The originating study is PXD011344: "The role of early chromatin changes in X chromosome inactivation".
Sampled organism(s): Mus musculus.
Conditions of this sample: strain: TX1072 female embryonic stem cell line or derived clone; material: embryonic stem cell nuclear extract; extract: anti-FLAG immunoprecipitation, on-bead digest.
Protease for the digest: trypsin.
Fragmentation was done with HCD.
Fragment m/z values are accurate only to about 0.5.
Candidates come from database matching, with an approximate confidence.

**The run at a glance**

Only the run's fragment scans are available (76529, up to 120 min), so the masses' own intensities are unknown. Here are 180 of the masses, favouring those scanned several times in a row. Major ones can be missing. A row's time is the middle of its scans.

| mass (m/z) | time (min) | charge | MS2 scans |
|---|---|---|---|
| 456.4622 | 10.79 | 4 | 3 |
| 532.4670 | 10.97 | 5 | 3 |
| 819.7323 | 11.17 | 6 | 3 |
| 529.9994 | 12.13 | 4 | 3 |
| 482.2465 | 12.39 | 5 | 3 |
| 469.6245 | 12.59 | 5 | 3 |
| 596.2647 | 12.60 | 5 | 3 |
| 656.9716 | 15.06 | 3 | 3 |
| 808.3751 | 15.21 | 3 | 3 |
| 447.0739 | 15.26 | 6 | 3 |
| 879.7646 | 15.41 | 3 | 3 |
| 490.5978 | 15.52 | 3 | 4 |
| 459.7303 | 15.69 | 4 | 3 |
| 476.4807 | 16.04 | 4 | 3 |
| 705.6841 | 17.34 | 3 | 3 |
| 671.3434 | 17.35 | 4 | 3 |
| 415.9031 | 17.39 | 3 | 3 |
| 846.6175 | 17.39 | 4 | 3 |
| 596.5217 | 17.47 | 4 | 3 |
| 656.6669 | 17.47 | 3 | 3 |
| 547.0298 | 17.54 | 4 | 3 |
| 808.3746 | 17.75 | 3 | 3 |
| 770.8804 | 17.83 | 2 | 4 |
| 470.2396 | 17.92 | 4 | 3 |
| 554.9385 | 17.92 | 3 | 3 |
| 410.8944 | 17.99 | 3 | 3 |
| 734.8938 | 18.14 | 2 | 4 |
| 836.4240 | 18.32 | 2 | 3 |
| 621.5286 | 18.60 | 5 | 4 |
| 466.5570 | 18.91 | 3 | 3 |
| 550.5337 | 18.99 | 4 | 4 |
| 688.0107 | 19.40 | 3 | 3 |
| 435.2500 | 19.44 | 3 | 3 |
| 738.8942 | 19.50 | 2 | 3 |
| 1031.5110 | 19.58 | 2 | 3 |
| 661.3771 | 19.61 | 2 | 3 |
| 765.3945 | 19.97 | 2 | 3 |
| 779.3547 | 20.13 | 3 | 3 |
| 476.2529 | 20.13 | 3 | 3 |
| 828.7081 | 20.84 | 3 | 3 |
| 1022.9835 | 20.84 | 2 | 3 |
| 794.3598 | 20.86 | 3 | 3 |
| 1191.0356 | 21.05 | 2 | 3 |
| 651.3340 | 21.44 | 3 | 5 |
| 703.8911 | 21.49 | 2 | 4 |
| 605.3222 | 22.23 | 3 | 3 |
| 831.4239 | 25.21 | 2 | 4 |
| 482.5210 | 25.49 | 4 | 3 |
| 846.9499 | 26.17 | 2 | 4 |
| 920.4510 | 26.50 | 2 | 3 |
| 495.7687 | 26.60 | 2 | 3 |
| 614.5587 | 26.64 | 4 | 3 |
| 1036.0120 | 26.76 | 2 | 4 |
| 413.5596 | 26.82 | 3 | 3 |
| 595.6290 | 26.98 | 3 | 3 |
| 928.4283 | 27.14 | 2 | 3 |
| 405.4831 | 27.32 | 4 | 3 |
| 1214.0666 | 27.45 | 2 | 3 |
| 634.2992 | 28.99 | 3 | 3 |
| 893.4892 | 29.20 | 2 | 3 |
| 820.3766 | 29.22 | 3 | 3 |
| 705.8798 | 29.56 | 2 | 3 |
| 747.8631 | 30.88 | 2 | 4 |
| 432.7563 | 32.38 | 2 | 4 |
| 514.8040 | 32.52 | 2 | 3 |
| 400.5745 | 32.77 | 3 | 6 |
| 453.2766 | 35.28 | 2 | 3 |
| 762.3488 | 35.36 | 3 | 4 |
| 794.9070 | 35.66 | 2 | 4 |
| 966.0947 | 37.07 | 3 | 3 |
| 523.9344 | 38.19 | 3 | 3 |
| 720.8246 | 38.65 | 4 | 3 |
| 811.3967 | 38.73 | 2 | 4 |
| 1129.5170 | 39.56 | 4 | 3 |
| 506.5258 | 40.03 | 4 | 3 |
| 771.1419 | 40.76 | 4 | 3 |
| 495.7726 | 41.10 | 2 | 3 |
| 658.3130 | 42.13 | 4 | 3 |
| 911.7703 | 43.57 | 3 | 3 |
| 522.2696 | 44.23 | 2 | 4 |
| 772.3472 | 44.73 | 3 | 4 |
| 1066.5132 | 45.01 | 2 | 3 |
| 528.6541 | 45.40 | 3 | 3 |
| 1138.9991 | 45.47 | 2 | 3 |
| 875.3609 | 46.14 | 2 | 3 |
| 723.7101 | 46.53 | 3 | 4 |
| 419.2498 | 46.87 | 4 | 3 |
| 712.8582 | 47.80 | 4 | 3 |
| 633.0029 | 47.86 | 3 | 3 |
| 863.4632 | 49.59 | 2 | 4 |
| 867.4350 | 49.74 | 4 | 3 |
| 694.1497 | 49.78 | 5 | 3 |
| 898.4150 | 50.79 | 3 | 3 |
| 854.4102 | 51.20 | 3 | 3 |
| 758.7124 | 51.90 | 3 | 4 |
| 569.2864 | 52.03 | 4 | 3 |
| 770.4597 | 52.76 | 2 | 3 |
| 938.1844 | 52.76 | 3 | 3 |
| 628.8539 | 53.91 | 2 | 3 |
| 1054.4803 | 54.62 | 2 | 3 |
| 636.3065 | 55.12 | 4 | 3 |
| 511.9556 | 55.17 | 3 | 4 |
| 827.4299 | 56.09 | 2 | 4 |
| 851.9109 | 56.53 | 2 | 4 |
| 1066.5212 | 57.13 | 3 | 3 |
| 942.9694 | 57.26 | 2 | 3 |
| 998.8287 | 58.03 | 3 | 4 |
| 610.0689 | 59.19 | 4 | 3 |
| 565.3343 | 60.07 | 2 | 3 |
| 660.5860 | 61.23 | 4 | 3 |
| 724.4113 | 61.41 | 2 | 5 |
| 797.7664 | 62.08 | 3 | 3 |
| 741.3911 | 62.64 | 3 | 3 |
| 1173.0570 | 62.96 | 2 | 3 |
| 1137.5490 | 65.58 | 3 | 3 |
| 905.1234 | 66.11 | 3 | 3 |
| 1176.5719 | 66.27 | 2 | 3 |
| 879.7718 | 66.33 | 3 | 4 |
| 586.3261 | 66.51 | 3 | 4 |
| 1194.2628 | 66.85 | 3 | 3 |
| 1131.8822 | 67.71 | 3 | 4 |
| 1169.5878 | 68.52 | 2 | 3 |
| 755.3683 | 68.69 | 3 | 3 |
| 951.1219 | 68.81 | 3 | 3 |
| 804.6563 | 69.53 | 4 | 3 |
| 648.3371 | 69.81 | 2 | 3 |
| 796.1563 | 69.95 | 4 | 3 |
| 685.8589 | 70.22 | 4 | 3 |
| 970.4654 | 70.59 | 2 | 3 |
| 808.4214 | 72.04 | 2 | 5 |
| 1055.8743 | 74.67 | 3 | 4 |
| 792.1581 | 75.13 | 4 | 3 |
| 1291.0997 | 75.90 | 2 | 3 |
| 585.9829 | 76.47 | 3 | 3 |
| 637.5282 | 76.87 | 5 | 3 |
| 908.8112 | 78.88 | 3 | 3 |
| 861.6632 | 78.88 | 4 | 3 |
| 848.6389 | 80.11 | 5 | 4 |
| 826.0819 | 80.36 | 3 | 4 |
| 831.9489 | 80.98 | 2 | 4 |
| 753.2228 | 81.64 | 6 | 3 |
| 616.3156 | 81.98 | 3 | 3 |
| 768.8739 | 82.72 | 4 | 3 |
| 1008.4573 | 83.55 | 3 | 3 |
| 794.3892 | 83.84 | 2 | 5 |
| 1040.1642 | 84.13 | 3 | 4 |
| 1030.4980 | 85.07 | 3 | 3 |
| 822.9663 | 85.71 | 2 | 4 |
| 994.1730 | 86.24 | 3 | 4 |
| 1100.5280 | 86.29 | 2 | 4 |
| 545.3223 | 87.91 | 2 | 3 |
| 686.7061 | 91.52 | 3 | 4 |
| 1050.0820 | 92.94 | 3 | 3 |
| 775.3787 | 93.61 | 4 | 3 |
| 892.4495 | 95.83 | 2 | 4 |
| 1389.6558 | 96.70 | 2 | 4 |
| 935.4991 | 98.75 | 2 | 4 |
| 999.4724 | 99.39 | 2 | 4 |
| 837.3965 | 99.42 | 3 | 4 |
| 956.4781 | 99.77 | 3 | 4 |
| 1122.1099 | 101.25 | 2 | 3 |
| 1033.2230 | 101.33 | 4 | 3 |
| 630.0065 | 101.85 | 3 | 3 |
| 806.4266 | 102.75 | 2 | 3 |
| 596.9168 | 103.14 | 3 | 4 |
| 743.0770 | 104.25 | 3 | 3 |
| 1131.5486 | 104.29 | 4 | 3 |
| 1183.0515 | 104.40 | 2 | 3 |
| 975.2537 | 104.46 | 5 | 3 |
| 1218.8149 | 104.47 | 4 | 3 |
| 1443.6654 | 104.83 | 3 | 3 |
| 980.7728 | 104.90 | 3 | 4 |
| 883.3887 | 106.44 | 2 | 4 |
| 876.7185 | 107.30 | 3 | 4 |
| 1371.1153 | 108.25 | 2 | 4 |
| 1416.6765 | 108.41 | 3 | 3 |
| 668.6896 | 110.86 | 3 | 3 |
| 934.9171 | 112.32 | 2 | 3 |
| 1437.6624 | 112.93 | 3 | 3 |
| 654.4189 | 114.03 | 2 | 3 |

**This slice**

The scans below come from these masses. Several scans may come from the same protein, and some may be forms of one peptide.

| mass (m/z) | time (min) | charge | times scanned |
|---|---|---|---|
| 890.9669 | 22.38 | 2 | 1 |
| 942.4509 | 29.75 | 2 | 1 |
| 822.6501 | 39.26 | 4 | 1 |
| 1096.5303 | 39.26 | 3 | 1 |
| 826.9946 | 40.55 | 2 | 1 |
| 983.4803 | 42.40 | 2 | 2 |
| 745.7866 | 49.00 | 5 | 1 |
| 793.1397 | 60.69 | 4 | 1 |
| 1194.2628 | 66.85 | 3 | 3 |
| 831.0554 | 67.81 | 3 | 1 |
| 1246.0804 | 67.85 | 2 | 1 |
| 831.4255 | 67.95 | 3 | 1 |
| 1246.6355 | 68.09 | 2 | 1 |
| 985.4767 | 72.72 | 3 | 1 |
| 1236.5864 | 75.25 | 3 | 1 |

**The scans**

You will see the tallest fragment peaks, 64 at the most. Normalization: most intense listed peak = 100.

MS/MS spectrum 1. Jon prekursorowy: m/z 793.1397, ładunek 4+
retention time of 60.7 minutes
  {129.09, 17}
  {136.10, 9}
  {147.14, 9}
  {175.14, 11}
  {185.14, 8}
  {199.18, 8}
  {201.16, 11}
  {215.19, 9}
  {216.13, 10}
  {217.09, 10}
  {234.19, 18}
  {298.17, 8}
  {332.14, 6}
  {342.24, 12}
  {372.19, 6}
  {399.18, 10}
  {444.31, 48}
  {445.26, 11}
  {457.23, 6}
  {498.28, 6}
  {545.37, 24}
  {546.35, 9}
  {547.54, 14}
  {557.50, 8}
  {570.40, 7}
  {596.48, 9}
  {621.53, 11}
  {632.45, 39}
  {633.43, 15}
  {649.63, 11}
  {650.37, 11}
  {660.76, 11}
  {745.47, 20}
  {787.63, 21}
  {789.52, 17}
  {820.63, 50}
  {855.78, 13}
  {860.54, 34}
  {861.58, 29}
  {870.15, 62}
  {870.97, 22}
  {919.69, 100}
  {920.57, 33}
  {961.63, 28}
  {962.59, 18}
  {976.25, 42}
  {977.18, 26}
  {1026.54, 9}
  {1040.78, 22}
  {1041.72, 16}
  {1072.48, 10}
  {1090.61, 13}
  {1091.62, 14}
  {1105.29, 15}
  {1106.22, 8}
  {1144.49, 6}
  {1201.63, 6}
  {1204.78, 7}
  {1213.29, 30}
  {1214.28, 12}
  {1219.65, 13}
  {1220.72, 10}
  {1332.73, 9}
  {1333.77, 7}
Candidate: SKTHDGLSEASQGPEDVVIEETDLSTPLSK
Reliability: 99%
Protein: APC membrane recruitment protein 1 (Amer1, Q7TS75)
Peak annotations:
147.14: y1
234.19: y2
444.31: y4
545.37: y5
632.45: y6
745.47: y7
860.54: y8
961.63: y9
1090.61: y10
1219.65: y11
1332.73: y12
1072.48: y20^2
216.13: b2
1026.54: b10
557.50: b11^2
621.53: b12^2
820.63: b16^2
547.54: b16^3
870.15: b17^2
919.69: b18^2
976.25: b19^2
1040.78: b20^2
1105.29: b21^2
1213.29: b23^2
129.09: y1-H2O
1201.63: y11-H2O
199.18: b2-NH3
445.26: y4 13C
546.35: y5 13C
633.43: y6 13C
962.59: y9 13C
1220.72: y11 13C
1333.77: y12 13C

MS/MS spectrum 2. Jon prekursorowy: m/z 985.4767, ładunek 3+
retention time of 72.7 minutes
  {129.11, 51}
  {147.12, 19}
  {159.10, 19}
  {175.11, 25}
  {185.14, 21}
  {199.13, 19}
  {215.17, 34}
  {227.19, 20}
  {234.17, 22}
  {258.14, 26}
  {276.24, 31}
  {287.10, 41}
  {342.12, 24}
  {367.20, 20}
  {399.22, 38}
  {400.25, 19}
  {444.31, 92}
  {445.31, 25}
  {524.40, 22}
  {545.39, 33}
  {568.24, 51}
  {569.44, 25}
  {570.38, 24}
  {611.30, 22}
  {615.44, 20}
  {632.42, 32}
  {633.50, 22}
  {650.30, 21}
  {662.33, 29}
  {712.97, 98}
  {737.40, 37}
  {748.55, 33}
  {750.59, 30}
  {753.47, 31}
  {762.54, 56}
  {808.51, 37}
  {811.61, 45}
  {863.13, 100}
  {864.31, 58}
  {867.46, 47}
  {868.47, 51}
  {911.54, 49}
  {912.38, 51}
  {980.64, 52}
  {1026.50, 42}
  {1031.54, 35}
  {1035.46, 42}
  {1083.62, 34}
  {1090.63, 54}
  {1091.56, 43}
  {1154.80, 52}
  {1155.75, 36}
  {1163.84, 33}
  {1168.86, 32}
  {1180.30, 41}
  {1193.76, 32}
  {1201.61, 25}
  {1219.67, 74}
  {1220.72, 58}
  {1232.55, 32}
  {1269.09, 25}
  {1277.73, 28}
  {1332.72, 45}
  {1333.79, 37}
Relative to scan 1, the neutral mass is about 215.12 Da lighter. The peaks in common include that scan's y1, y2, y4, y5, y6, y10, y11 and y12. Moved by the same mass, divided by the ion's charge: scan 1's b16^2 to 712.97 (b14^2 here), b17^2 to 762.54 (b15^2 here), b19^2 to 868.47 (b17^2 here).
Candidate: THDGLSEASQGPEDVVIEETDLSTPLSK
Reliability: 99%
Protein: APC membrane recruitment protein 1 (Amer1, Q7TS75)
Peak annotations:
147.12: y1
234.17: y2
444.31: y4
545.39: y5
632.42: y6
1090.63: y10
1219.67: y11
1332.72: y12
524.40: b5
611.30: b6
1026.50: b10
1083.62: b11
712.97: b14^2
762.54: b15^2
868.47: b17^2
129.11: y1-H2O
615.44: y6-NH3
1201.61: y11-H2O
445.31: y4 13C
1091.56: y10 13C
1220.72: y11 13C
1333.79: y12 13C

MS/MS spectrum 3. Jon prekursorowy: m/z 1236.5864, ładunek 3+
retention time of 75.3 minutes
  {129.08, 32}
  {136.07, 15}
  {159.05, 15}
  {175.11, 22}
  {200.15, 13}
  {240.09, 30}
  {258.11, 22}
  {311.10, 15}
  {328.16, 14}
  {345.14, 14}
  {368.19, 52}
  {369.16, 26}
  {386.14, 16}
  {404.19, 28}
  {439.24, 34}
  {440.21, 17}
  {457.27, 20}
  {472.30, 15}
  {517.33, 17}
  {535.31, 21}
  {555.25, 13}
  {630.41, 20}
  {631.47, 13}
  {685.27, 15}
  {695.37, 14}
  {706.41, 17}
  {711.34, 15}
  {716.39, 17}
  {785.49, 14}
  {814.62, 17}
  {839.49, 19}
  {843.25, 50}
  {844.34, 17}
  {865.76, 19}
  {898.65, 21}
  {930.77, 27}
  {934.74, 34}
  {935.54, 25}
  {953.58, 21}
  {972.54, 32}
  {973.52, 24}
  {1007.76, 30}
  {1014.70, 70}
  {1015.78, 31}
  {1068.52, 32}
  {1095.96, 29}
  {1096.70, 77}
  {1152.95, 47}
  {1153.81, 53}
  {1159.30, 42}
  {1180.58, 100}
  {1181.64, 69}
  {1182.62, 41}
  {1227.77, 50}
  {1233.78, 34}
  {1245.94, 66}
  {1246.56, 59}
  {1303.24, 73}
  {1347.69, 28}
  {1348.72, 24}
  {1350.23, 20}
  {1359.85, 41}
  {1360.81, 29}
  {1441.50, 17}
Candidate: EQQAQQNYLNSVIYTN[+0.9840]QPTAHYYLQFNTSSR
Reliability: 25%
Next best: EQQAQQNYLNSVIYTNQ[+0.9840]PTAHYYLQFNTSSR (confidence 20%); EQQAQQNYLNSVIYTNQPTAHYYLQ[+0.9840]FNTSSR (confidence 20%); EQQAQQNYLN[+0.9840]SVIYTNQPTAHYYLQFNTSSR (confidence 10%)
Protein: RIB43A-like with coiled-coils protein 1 (Ribc1, Q9D0B8), if the peptide is right
Peak annotations under the best match:
175.11: y1
711.34: y6
839.49: y7
843.25: y14^2
1014.70: y17^2
1096.70: y18^2
1152.95: y19^2
1245.94: y21^2
1303.24: y22^2
1359.85: y23^2
1441.50: y24^2
258.11: b2
386.14: b3
457.27: b4
240.09: b2-H2O
368.19: b3-H2O
439.24: b4-H2O
695.37: b6-H2O
685.27: a6
136.07: imm Y

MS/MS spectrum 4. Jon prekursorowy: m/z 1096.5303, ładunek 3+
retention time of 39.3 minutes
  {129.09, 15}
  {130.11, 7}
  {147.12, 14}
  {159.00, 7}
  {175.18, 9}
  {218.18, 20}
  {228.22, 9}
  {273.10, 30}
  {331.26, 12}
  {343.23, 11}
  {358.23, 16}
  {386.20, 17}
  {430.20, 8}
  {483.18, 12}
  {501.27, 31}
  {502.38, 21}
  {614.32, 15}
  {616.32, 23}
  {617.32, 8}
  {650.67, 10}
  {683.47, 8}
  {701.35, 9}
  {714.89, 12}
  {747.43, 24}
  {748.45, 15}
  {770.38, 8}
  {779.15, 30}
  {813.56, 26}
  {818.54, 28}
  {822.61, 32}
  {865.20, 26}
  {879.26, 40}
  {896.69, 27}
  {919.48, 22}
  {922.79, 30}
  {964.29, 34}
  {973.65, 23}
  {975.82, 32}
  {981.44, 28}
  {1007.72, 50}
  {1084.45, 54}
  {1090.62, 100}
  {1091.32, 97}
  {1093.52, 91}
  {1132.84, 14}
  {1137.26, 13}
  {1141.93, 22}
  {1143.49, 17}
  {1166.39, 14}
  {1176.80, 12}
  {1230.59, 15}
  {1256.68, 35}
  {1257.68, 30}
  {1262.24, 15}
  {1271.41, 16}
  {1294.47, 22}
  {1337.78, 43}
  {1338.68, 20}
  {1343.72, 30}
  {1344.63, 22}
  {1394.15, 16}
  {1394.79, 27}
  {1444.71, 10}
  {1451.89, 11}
Candidate: ASNLDLSKERGEQGASLSTSYSSTAMNGNLAK
Reliability: 99%
Protein: APC membrane recruitment protein 1 (Amer1, Q7TS75)
Peak annotations:
147.12: y1
218.18: y2
331.26: y3
502.38: y5
616.32: y6
747.43: y7
818.54: y8
919.48: y9
1093.52: y11
1256.68: y12
1343.72: y13
1444.71: y14
1294.47: y25^2
1337.78: y26^2
1451.89: y28^2
159.00: b2
273.10: b3
386.20: b4
501.27: b5
614.32: b6
701.35: b7
714.89: b13^2
779.15: b15^2
822.61: b16^2
879.26: b17^2
922.79: b18^2
1141.93: b22^2
1271.41: b25^2
129.09: y1-H2O
483.18: b5-H2O
683.47: b7-H2O
813.56: b16-H2O^2
964.29: b19-H2O^2
1007.72: b20-H2O^2
1262.24: b25-H2O^2
358.23: a4
1090.62: parent-H2O^3
617.32: y6 13C
748.45: y7 13C
1257.68: y12 13C
1344.63: y13 13C

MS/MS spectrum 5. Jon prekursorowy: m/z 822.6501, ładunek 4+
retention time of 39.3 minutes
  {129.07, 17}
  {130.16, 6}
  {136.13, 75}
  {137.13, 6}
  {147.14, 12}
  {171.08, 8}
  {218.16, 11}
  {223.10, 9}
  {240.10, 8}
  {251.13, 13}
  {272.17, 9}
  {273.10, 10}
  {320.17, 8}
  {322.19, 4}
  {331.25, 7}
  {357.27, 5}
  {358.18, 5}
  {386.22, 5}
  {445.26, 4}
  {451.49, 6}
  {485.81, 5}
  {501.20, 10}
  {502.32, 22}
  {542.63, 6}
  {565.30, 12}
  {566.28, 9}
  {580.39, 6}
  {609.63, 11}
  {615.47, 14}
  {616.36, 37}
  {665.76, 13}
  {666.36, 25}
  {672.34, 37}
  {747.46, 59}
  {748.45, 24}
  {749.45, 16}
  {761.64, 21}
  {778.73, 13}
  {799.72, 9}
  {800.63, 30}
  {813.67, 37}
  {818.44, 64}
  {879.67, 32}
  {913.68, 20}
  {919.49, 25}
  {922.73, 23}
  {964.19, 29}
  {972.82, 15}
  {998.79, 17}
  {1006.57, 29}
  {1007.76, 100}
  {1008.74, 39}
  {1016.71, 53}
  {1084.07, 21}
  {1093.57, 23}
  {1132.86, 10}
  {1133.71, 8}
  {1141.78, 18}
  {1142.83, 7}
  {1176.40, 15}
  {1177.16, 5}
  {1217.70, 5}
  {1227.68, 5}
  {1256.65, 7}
Same neutral mass as scan 4, in a different charge state and at about the same time. Shared peaks include that scan's y3, y5, y6, y7, y8, y9, y11 and y12.
Candidate: ASNLDLSKERGEQGASLSTSYSSTAMNGNLAK
Reliability: 99%
Protein: APC membrane recruitment protein 1 (Amer1, Q7TS75)
Peak annotations:
147.14: y1
218.16: y2
331.25: y3
445.26: y4
223.10: y4^2
502.32: y5
616.36: y6
747.46: y7
818.44: y8
919.49: y9
1006.57: y10
1093.57: y11
1256.65: y12
672.34: y13^2
273.10: b3
386.22: b4
501.20: b5
922.73: b18^2
615.47: b18^3
972.82: b19^2
1016.71: b20^2
1141.78: b22^2
761.64: b22^3
129.07: y1-H2O
913.68: b18-H2O^2
964.19: b19-H2O^2
1007.76: b20-H2O^2
136.13: imm Y
748.45: y7 13C

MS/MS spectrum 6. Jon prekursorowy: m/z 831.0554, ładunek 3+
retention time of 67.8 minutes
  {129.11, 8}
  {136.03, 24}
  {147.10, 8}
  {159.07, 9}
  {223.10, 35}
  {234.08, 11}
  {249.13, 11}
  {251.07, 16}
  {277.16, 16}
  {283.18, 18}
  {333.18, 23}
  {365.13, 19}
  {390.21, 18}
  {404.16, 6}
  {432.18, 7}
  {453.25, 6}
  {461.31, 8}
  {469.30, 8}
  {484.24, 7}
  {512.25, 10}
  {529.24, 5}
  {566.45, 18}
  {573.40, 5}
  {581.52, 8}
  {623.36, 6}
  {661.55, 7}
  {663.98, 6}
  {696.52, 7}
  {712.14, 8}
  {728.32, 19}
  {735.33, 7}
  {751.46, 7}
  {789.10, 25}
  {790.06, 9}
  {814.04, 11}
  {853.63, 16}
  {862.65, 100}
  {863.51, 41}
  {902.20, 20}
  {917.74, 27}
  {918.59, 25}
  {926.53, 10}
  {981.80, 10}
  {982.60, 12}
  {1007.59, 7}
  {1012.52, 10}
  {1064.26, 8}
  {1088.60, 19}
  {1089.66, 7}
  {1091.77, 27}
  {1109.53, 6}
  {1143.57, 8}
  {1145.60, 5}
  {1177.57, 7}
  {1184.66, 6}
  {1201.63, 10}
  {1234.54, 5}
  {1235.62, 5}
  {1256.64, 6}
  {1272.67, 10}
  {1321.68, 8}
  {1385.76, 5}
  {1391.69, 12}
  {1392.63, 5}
Candidate: SYNFQQPGFTSGTGHFTAMVWK
Reliability: 99%
Protein: Golgi-associated plant pathogenesis-related protein 1 (Glipr2, Q9CYL5)
Peak annotations:
147.10: y1
333.18: y2
432.18: y3
735.33: y6
1177.57: y10
1234.54: y11
1321.68: y12
661.55: y12^2
712.14: y13^2
814.04: y15^2
862.65: y16^2
926.53: y17^2
1064.26: y19^2
251.07: b2
365.13: b3
512.25: b4
129.11: y1-H2O
853.63: y16-H2O^2
623.36: b5-NH3
223.10: a2
484.24: a4
136.03: imm Y
159.07: imm W

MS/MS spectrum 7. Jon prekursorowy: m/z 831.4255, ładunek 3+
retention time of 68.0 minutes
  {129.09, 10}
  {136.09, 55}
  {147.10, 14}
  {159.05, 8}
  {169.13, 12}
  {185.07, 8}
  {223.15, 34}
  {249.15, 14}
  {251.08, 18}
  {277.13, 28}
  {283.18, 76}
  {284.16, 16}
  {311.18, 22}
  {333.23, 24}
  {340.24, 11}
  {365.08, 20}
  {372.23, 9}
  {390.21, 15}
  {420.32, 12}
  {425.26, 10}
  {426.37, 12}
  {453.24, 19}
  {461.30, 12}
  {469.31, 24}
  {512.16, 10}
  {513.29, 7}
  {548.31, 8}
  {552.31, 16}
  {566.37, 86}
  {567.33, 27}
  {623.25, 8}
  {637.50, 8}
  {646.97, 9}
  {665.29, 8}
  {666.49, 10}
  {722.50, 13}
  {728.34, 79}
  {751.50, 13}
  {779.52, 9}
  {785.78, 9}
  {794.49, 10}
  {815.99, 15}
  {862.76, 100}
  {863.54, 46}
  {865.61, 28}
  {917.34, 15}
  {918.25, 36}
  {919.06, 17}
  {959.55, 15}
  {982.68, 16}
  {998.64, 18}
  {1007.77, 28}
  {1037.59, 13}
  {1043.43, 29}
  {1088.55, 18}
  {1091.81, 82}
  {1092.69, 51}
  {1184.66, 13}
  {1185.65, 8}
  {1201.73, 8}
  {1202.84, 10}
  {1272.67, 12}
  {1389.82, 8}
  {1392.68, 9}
Candidate: YFPAGNIVNQGFFEENVPPPKK
Reliability: 99%
Protein: Golgi-associated plant pathogenesis-related protein 1 (Glipr2, Q9CYL5)
Peak annotations:
147.10: y1
372.23: y3
469.31: y4
566.37: y5
665.29: y6
333.23: y6^2
779.52: y7
1037.59: y9
1184.66: y10
666.49: y11^2
815.99: y14^2
865.61: y15^2
1007.77: y18^2
1043.43: y19^2
1091.81: y20^2
311.18: b2
129.09: y1-H2O
548.31: y5-H2O
998.64: y18-H2O^2
461.30: b4-H2O
959.55: b9-NH3
283.18: a2
390.21: b3-H2O or y7^2
728.34: b13^2 or y20^3
136.09: imm Y
567.33: y5 13C
1185.65: y10 13C

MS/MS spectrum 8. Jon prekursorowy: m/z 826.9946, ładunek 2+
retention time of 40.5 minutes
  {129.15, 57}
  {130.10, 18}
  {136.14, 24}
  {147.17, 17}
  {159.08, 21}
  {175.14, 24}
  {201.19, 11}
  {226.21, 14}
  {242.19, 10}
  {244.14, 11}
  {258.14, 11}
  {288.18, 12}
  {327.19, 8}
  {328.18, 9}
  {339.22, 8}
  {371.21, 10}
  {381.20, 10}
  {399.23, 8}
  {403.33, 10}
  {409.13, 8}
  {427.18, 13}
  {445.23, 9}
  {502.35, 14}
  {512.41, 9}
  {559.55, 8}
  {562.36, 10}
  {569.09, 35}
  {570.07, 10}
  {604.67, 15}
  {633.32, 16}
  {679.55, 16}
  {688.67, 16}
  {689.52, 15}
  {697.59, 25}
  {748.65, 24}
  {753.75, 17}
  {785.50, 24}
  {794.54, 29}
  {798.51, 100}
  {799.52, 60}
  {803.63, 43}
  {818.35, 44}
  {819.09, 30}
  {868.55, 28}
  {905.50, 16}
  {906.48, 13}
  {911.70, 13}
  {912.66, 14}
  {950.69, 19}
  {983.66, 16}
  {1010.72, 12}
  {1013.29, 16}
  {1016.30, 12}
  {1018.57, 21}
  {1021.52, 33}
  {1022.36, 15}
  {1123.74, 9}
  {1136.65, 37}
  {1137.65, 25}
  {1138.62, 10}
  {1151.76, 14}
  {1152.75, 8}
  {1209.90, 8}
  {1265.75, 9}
Candidate: KLRQNLDGLLNQLK
Reliability: 99%
Protein: Cytoplasmic dynein 1 heavy chain 1 (Dync1h1, Q9JHU4)
Peak annotations:
147.17: y1
502.35: y4
785.50: y7
242.19: b2
868.55: b7
1151.76: b10
1265.75: b11
129.15: y1-H2O
371.21: y3-NH3
381.20: b3-NH3
697.59: b12^2 or y12-H2O^2
818.35: parent-H2O^2
1152.75: b10 13C

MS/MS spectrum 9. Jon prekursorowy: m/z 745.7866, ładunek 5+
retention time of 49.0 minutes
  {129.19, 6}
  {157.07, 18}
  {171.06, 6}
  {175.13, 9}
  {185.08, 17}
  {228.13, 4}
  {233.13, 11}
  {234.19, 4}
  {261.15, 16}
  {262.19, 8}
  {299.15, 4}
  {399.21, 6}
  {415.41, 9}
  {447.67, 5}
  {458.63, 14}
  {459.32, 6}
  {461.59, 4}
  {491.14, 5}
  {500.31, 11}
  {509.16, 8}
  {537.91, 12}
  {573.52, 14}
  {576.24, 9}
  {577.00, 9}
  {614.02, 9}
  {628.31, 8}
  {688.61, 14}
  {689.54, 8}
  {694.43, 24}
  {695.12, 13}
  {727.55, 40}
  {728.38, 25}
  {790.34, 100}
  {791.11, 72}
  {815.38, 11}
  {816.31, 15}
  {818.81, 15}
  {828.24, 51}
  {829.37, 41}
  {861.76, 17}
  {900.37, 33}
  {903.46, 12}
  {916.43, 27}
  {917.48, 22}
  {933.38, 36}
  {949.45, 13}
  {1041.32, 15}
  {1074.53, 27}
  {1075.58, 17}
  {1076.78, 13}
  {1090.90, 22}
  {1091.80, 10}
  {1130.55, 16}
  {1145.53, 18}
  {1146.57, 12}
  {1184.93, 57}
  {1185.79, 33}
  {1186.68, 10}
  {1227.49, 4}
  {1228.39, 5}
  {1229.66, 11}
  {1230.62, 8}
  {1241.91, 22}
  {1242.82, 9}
Candidate: VRQEKPALEYQMRPLGPSVMGLVAGTSGGSQTSHR
Reliability: 99%
Protein: APC membrane recruitment protein 1 (Amer1, Q7TS75)
Peak annotations:
175.13: y1
399.21: y3
500.31: y4
628.31: y5
415.41: y8^2
916.43: y9
458.63: y9^2
509.16: y10^2
1074.53: y11
537.91: y11^2
1145.53: y12
573.52: y12^2
815.38: b13^2
1041.32: b18^2
1090.90: b19^2
727.55: b19^3
1184.93: b21^2
790.34: b21^3
828.24: b22^3
1227.49: y13-NH3
228.13: a2
157.07: y1-H2O or y2^2
1075.58: y11 13C
1146.57: y12 13C

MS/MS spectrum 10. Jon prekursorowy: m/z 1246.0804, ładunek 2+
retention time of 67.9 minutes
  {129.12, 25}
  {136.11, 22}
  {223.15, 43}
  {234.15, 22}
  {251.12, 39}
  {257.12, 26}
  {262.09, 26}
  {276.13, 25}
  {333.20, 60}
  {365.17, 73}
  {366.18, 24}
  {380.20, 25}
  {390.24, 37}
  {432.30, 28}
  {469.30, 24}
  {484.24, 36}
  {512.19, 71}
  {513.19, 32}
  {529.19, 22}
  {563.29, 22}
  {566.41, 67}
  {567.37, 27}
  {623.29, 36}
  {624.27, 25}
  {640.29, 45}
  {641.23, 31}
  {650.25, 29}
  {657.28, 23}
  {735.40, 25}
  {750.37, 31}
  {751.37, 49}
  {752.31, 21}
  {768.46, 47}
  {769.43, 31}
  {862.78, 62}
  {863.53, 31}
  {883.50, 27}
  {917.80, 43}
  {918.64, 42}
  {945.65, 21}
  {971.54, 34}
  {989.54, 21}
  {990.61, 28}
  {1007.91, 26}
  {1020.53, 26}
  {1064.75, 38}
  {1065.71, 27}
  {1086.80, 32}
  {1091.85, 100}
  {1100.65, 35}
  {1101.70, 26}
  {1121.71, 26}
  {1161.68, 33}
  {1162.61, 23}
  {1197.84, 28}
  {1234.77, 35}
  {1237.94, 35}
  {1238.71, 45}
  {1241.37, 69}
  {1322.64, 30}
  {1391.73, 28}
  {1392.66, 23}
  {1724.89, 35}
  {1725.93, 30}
Same neutral mass as scan 6, in a different charge state and at about the same time. Recurring here: that scan's b2, b3, b4, y2, y3, y6, y11 and y16^2.
Candidate: SYNFQQPGFTSGTGHFTAMVWK
Reliability: 90%
Protein: Golgi-associated plant pathogenesis-related protein 1 (Glipr2, Q9CYL5)
Peak annotations:
333.20: y2
432.30: y3
563.29: y4
735.40: y6
1234.77: y11
862.78: y16^2
990.61: y18^2
251.12: b2
365.17: b3
512.19: b4
640.29: b5
768.46: b6
129.12: y1-H2O
623.29: b5-NH3
750.37: b6-H2O
751.37: b6-NH3
223.15: a2
484.24: a4
136.11: imm Y
366.18: b3 13C
513.19: b4 13C
752.31: b6-NH3 13C

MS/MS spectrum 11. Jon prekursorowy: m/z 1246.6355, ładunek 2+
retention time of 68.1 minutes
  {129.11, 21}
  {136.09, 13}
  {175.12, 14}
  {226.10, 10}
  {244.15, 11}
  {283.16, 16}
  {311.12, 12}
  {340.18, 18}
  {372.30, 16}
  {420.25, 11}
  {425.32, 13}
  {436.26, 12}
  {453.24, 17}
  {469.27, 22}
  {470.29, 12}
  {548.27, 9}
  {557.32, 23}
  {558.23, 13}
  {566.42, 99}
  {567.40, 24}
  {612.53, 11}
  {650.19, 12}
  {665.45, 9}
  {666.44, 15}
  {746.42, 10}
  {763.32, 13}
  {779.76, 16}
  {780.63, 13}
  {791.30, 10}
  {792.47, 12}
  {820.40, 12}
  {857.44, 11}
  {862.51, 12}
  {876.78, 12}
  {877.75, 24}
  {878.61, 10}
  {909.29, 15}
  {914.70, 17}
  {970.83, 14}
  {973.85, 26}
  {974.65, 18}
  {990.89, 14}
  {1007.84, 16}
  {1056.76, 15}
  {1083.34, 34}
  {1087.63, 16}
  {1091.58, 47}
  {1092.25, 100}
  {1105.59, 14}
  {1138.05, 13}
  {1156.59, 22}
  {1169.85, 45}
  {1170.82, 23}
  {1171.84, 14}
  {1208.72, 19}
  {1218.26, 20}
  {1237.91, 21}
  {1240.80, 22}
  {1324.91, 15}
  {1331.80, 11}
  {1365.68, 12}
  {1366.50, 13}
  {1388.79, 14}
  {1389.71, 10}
The same neutral mass as scan 7, in a different charge state and at about the same time. The peaks in common include scan 7's b2, y3, y4, y5, y6, y11^2, y18^2 and y20^2.
Candidate: YFPAGNIVNQGFFEENVPPPKK
Reliability: 98%
Protein: Golgi-associated plant pathogenesis-related protein 1 (Glipr2, Q9CYL5)
Peak annotations:
372.30: y3
469.27: y4
566.42: y5
665.45: y6
1331.80: y11
666.44: y11^2
1388.79: y12
1007.84: y18^2
1091.58: y20^2
311.12: b2
650.19: b6
763.32: b7
862.51: b8
129.11: y1-H2O
746.42: b7-NH3
1087.63: b10-NH3
283.16: a2
1237.91: parent-H2O^2
567.40: y5 13C
1389.71: y12 13C

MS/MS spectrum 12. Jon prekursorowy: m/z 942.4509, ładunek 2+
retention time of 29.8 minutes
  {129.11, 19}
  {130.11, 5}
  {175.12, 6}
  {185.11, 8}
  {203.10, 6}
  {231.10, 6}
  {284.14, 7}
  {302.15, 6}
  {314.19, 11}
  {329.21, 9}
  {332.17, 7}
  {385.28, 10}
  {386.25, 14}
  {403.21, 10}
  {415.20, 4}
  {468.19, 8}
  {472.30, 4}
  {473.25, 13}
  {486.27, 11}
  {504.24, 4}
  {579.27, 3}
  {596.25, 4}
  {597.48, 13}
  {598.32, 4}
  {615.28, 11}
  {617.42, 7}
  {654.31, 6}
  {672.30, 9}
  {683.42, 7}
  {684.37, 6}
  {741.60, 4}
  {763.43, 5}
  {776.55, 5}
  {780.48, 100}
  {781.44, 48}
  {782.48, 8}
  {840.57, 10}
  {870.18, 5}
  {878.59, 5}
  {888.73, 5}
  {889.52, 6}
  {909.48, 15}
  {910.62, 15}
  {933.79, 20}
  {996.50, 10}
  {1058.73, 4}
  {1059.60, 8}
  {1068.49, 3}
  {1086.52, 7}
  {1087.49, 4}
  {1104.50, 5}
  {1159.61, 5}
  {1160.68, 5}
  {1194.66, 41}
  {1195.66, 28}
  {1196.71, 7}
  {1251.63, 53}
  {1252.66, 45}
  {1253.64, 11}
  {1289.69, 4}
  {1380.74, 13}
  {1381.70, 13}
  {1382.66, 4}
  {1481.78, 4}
Candidate: TTEATEGPTSEPPLSGPGR
Reliability: 99%
Protein: APC membrane recruitment protein 1 (Amer1, Q7TS75)
Peak annotations:
329.21: y3
386.25: y4
473.25: y5
683.42: y7
780.48: y8
909.48: y9
996.50: y10
1194.66: y12
1251.63: y13
1380.74: y14
1481.78: y15
741.60: y15^2
203.10: b2
332.17: b3
403.21: b4
504.24: b5
1104.50: b11
763.43: y8-NH3
617.42: y13-H2O^2
185.11: b2-H2O
314.19: b3-H2O
385.28: b4-H2O
486.27: b5-H2O
615.28: b6-H2O
672.30: b7-H2O
1086.52: b11-H2O
933.79: parent-H2O^2
781.44: y8 13C
1195.66: y12 13C
1252.66: y13 13C
1381.70: y14 13C

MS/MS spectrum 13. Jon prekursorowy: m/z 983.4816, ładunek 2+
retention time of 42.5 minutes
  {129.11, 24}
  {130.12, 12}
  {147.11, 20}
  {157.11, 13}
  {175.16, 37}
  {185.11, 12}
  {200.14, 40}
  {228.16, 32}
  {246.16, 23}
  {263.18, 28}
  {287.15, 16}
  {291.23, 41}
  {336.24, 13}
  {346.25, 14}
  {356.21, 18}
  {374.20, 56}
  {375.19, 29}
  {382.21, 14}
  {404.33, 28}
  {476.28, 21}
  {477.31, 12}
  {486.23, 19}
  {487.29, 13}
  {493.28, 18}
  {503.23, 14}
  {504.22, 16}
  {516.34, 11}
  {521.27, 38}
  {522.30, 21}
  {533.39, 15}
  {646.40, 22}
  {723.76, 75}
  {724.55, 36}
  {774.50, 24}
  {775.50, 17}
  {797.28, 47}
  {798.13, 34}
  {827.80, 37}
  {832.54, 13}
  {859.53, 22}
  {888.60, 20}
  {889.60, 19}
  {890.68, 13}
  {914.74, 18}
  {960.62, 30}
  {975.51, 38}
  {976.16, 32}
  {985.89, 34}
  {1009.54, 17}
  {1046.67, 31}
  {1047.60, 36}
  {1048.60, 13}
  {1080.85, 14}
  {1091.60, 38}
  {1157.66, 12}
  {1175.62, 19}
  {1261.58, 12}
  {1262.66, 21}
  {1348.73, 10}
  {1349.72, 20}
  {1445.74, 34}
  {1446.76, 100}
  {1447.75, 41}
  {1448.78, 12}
Candidate: SSAQFPSSQSANGALEIGSK
Reliability: 98%
Protein: APC membrane recruitment protein 1 (Amer1, Q7TS75)
Peak annotations:
291.23: y3
404.33: y4
533.39: y5
646.40: y6
774.50: y8
888.60: y9
1046.67: y11
1261.58: y13
1348.73: y14
1445.74: y15
723.76: y15^2
797.28: y16^2
175.16: b2
246.16: b3
374.20: b4
521.27: b5
129.11: y1-H2O
516.34: y5-NH3
1157.66: y12-NH3
157.11: b2-H2O
228.16: b3-H2O
356.21: b4-H2O
503.23: b5-H2O
504.22: b5-NH3
1175.62: b12-NH3
346.25: a4
493.28: a5
147.11: a2 or y1

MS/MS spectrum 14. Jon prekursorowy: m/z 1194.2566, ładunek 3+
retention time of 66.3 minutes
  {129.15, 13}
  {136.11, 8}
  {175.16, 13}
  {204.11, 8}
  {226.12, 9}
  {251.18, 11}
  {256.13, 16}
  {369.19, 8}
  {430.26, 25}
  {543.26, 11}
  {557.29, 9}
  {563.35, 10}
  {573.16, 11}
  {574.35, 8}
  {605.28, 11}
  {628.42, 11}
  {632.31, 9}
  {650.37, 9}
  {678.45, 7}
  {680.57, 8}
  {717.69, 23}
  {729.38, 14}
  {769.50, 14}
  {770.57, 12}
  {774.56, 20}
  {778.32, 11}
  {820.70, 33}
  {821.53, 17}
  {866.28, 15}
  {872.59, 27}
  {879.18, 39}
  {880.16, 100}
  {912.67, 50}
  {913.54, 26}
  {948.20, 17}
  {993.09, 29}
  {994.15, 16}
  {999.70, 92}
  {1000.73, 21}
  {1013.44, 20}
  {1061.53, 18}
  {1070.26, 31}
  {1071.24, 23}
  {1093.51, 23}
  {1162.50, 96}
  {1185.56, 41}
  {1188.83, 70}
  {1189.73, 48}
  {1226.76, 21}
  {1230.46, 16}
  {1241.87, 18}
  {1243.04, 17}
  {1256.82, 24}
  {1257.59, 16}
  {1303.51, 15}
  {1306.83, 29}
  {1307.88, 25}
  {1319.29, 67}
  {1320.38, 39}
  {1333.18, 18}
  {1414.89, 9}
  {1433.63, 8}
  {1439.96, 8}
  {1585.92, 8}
Candidate: TPGDSVSQLARPSHLPLPMGPCYNLQSQASQSGR via the M+1 peak
Reliability: 85%
Protein: APC membrane recruitment protein 1 (Amer1, Q7TS75)
Peak annotations:
175.16: y1
605.28: y6
820.70: y8
1061.53: y10
912.67: y17^2
256.13: b3
557.29: b6
1433.63: b14
717.69: b14^2
879.18: b17^2
993.09: b19^2
1070.26: b21^2
430.26: y4-NH3 or a5
136.11: imm Y
821.53: y8 13C

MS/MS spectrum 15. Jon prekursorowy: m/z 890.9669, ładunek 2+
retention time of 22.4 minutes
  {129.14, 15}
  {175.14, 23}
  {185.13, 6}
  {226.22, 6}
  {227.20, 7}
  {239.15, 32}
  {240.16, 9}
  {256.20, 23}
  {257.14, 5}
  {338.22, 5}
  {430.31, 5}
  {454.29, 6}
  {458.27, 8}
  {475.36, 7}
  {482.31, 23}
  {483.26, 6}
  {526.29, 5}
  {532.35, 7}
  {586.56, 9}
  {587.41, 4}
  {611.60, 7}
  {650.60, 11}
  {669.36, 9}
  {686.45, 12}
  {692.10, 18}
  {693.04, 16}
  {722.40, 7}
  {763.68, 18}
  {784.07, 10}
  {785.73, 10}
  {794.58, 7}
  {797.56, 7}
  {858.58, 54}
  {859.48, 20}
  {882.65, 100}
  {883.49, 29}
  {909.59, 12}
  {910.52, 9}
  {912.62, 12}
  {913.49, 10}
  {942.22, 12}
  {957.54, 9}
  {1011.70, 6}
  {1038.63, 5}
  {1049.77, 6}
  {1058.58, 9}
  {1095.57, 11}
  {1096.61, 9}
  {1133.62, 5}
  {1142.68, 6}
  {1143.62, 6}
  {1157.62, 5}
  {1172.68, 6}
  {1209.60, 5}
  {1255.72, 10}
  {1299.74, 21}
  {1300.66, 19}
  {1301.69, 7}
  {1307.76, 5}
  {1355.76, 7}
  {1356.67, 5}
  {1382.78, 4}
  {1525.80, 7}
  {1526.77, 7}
Candidate: VRPEPFQLQPNHYR
Reliability: 90%
Protein: APC membrane recruitment protein 1 (Amer1, Q7TS75)
Peak annotations:
175.14: y1
338.22: y2
475.36: y3
686.45: y5
1299.74: y10
650.60: y10^2
1525.80: y12
763.68: y12^2
256.20: b2
482.31: b4
1095.57: b9
722.40: b12^2
458.27: y3-NH3
669.36: y5-NH3
1038.63: y8-NH3
239.15: b2-NH3
454.29: a4
483.26: b4 13C
1096.61: b9 13C
1300.66: y10 13C
1526.77: y12 13C

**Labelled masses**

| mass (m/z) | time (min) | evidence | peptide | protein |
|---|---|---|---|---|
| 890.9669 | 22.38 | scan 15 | VRPEPFQLQPNHYR | Amer1 |
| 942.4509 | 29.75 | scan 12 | TTEATEGPTSEPPLSGPGR | Amer1 |
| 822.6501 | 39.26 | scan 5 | ASNLDLSKERGEQGASLSTSYSSTAMNGNLAK | Amer1 |
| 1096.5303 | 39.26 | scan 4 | ASNLDLSKERGEQGASLSTSYSSTAMNGNLAK | Amer1 |
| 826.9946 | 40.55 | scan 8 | KLRQNLDGLLNQLK | Dync1h1 |
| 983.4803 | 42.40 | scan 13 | SSAQFPSSQSANGALEIGSK | Amer1 |
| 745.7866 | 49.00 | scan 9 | VRQEKPALEYQMRPLGPSVMGLVAGTSGGSQTSHR | Amer1 |
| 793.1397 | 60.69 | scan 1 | SKTHDGLSEASQGPEDVVIEETDLSTPLSK | Amer1 |
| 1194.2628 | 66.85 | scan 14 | TPGDSVSQLARPSHLPLPMGPCYNLQSQASQSGR via the M+1 peak | Amer1 |
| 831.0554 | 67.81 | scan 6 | SYNFQQPGFTSGTGHFTAMVWK | Glipr2 |
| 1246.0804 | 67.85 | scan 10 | SYNFQQPGFTSGTGHFTAMVWK | Glipr2 |
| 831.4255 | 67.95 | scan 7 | YFPAGNIVNQGFFEENVPPPKK | Glipr2 |
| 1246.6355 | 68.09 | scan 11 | YFPAGNIVNQGFFEENVPPPKK | Glipr2 |
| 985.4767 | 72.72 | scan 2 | THDGLSEASQGPEDVVIEETDLSTPLSK | Amer1 |
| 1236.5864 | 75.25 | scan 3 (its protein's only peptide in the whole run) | EQQAQQNYLNSVIYTN[+0.9840]QPTAHYYLQFNTSSR (only a guess) | Ribc1, if the peptide is right (rests on one peptide) |

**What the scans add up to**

- Scans 1, 2, 4, 5, 9, 12, 13, 14 and 15: 8 peptides of APC membrane recruitment protein 1 (Amer1, Q7TS75). These scans cover residues 33-51, 93-142, 649-683, 1012-1045 and 1087-1132 of its 1132 residues.
- Scans 6, 7, 10 and 11: 2 peptides of Golgi-associated plant pathogenesis-related protein 1 (Glipr2, Q9CYL5). These scans cover residues 89-110 and 133-154 of its 154 residues.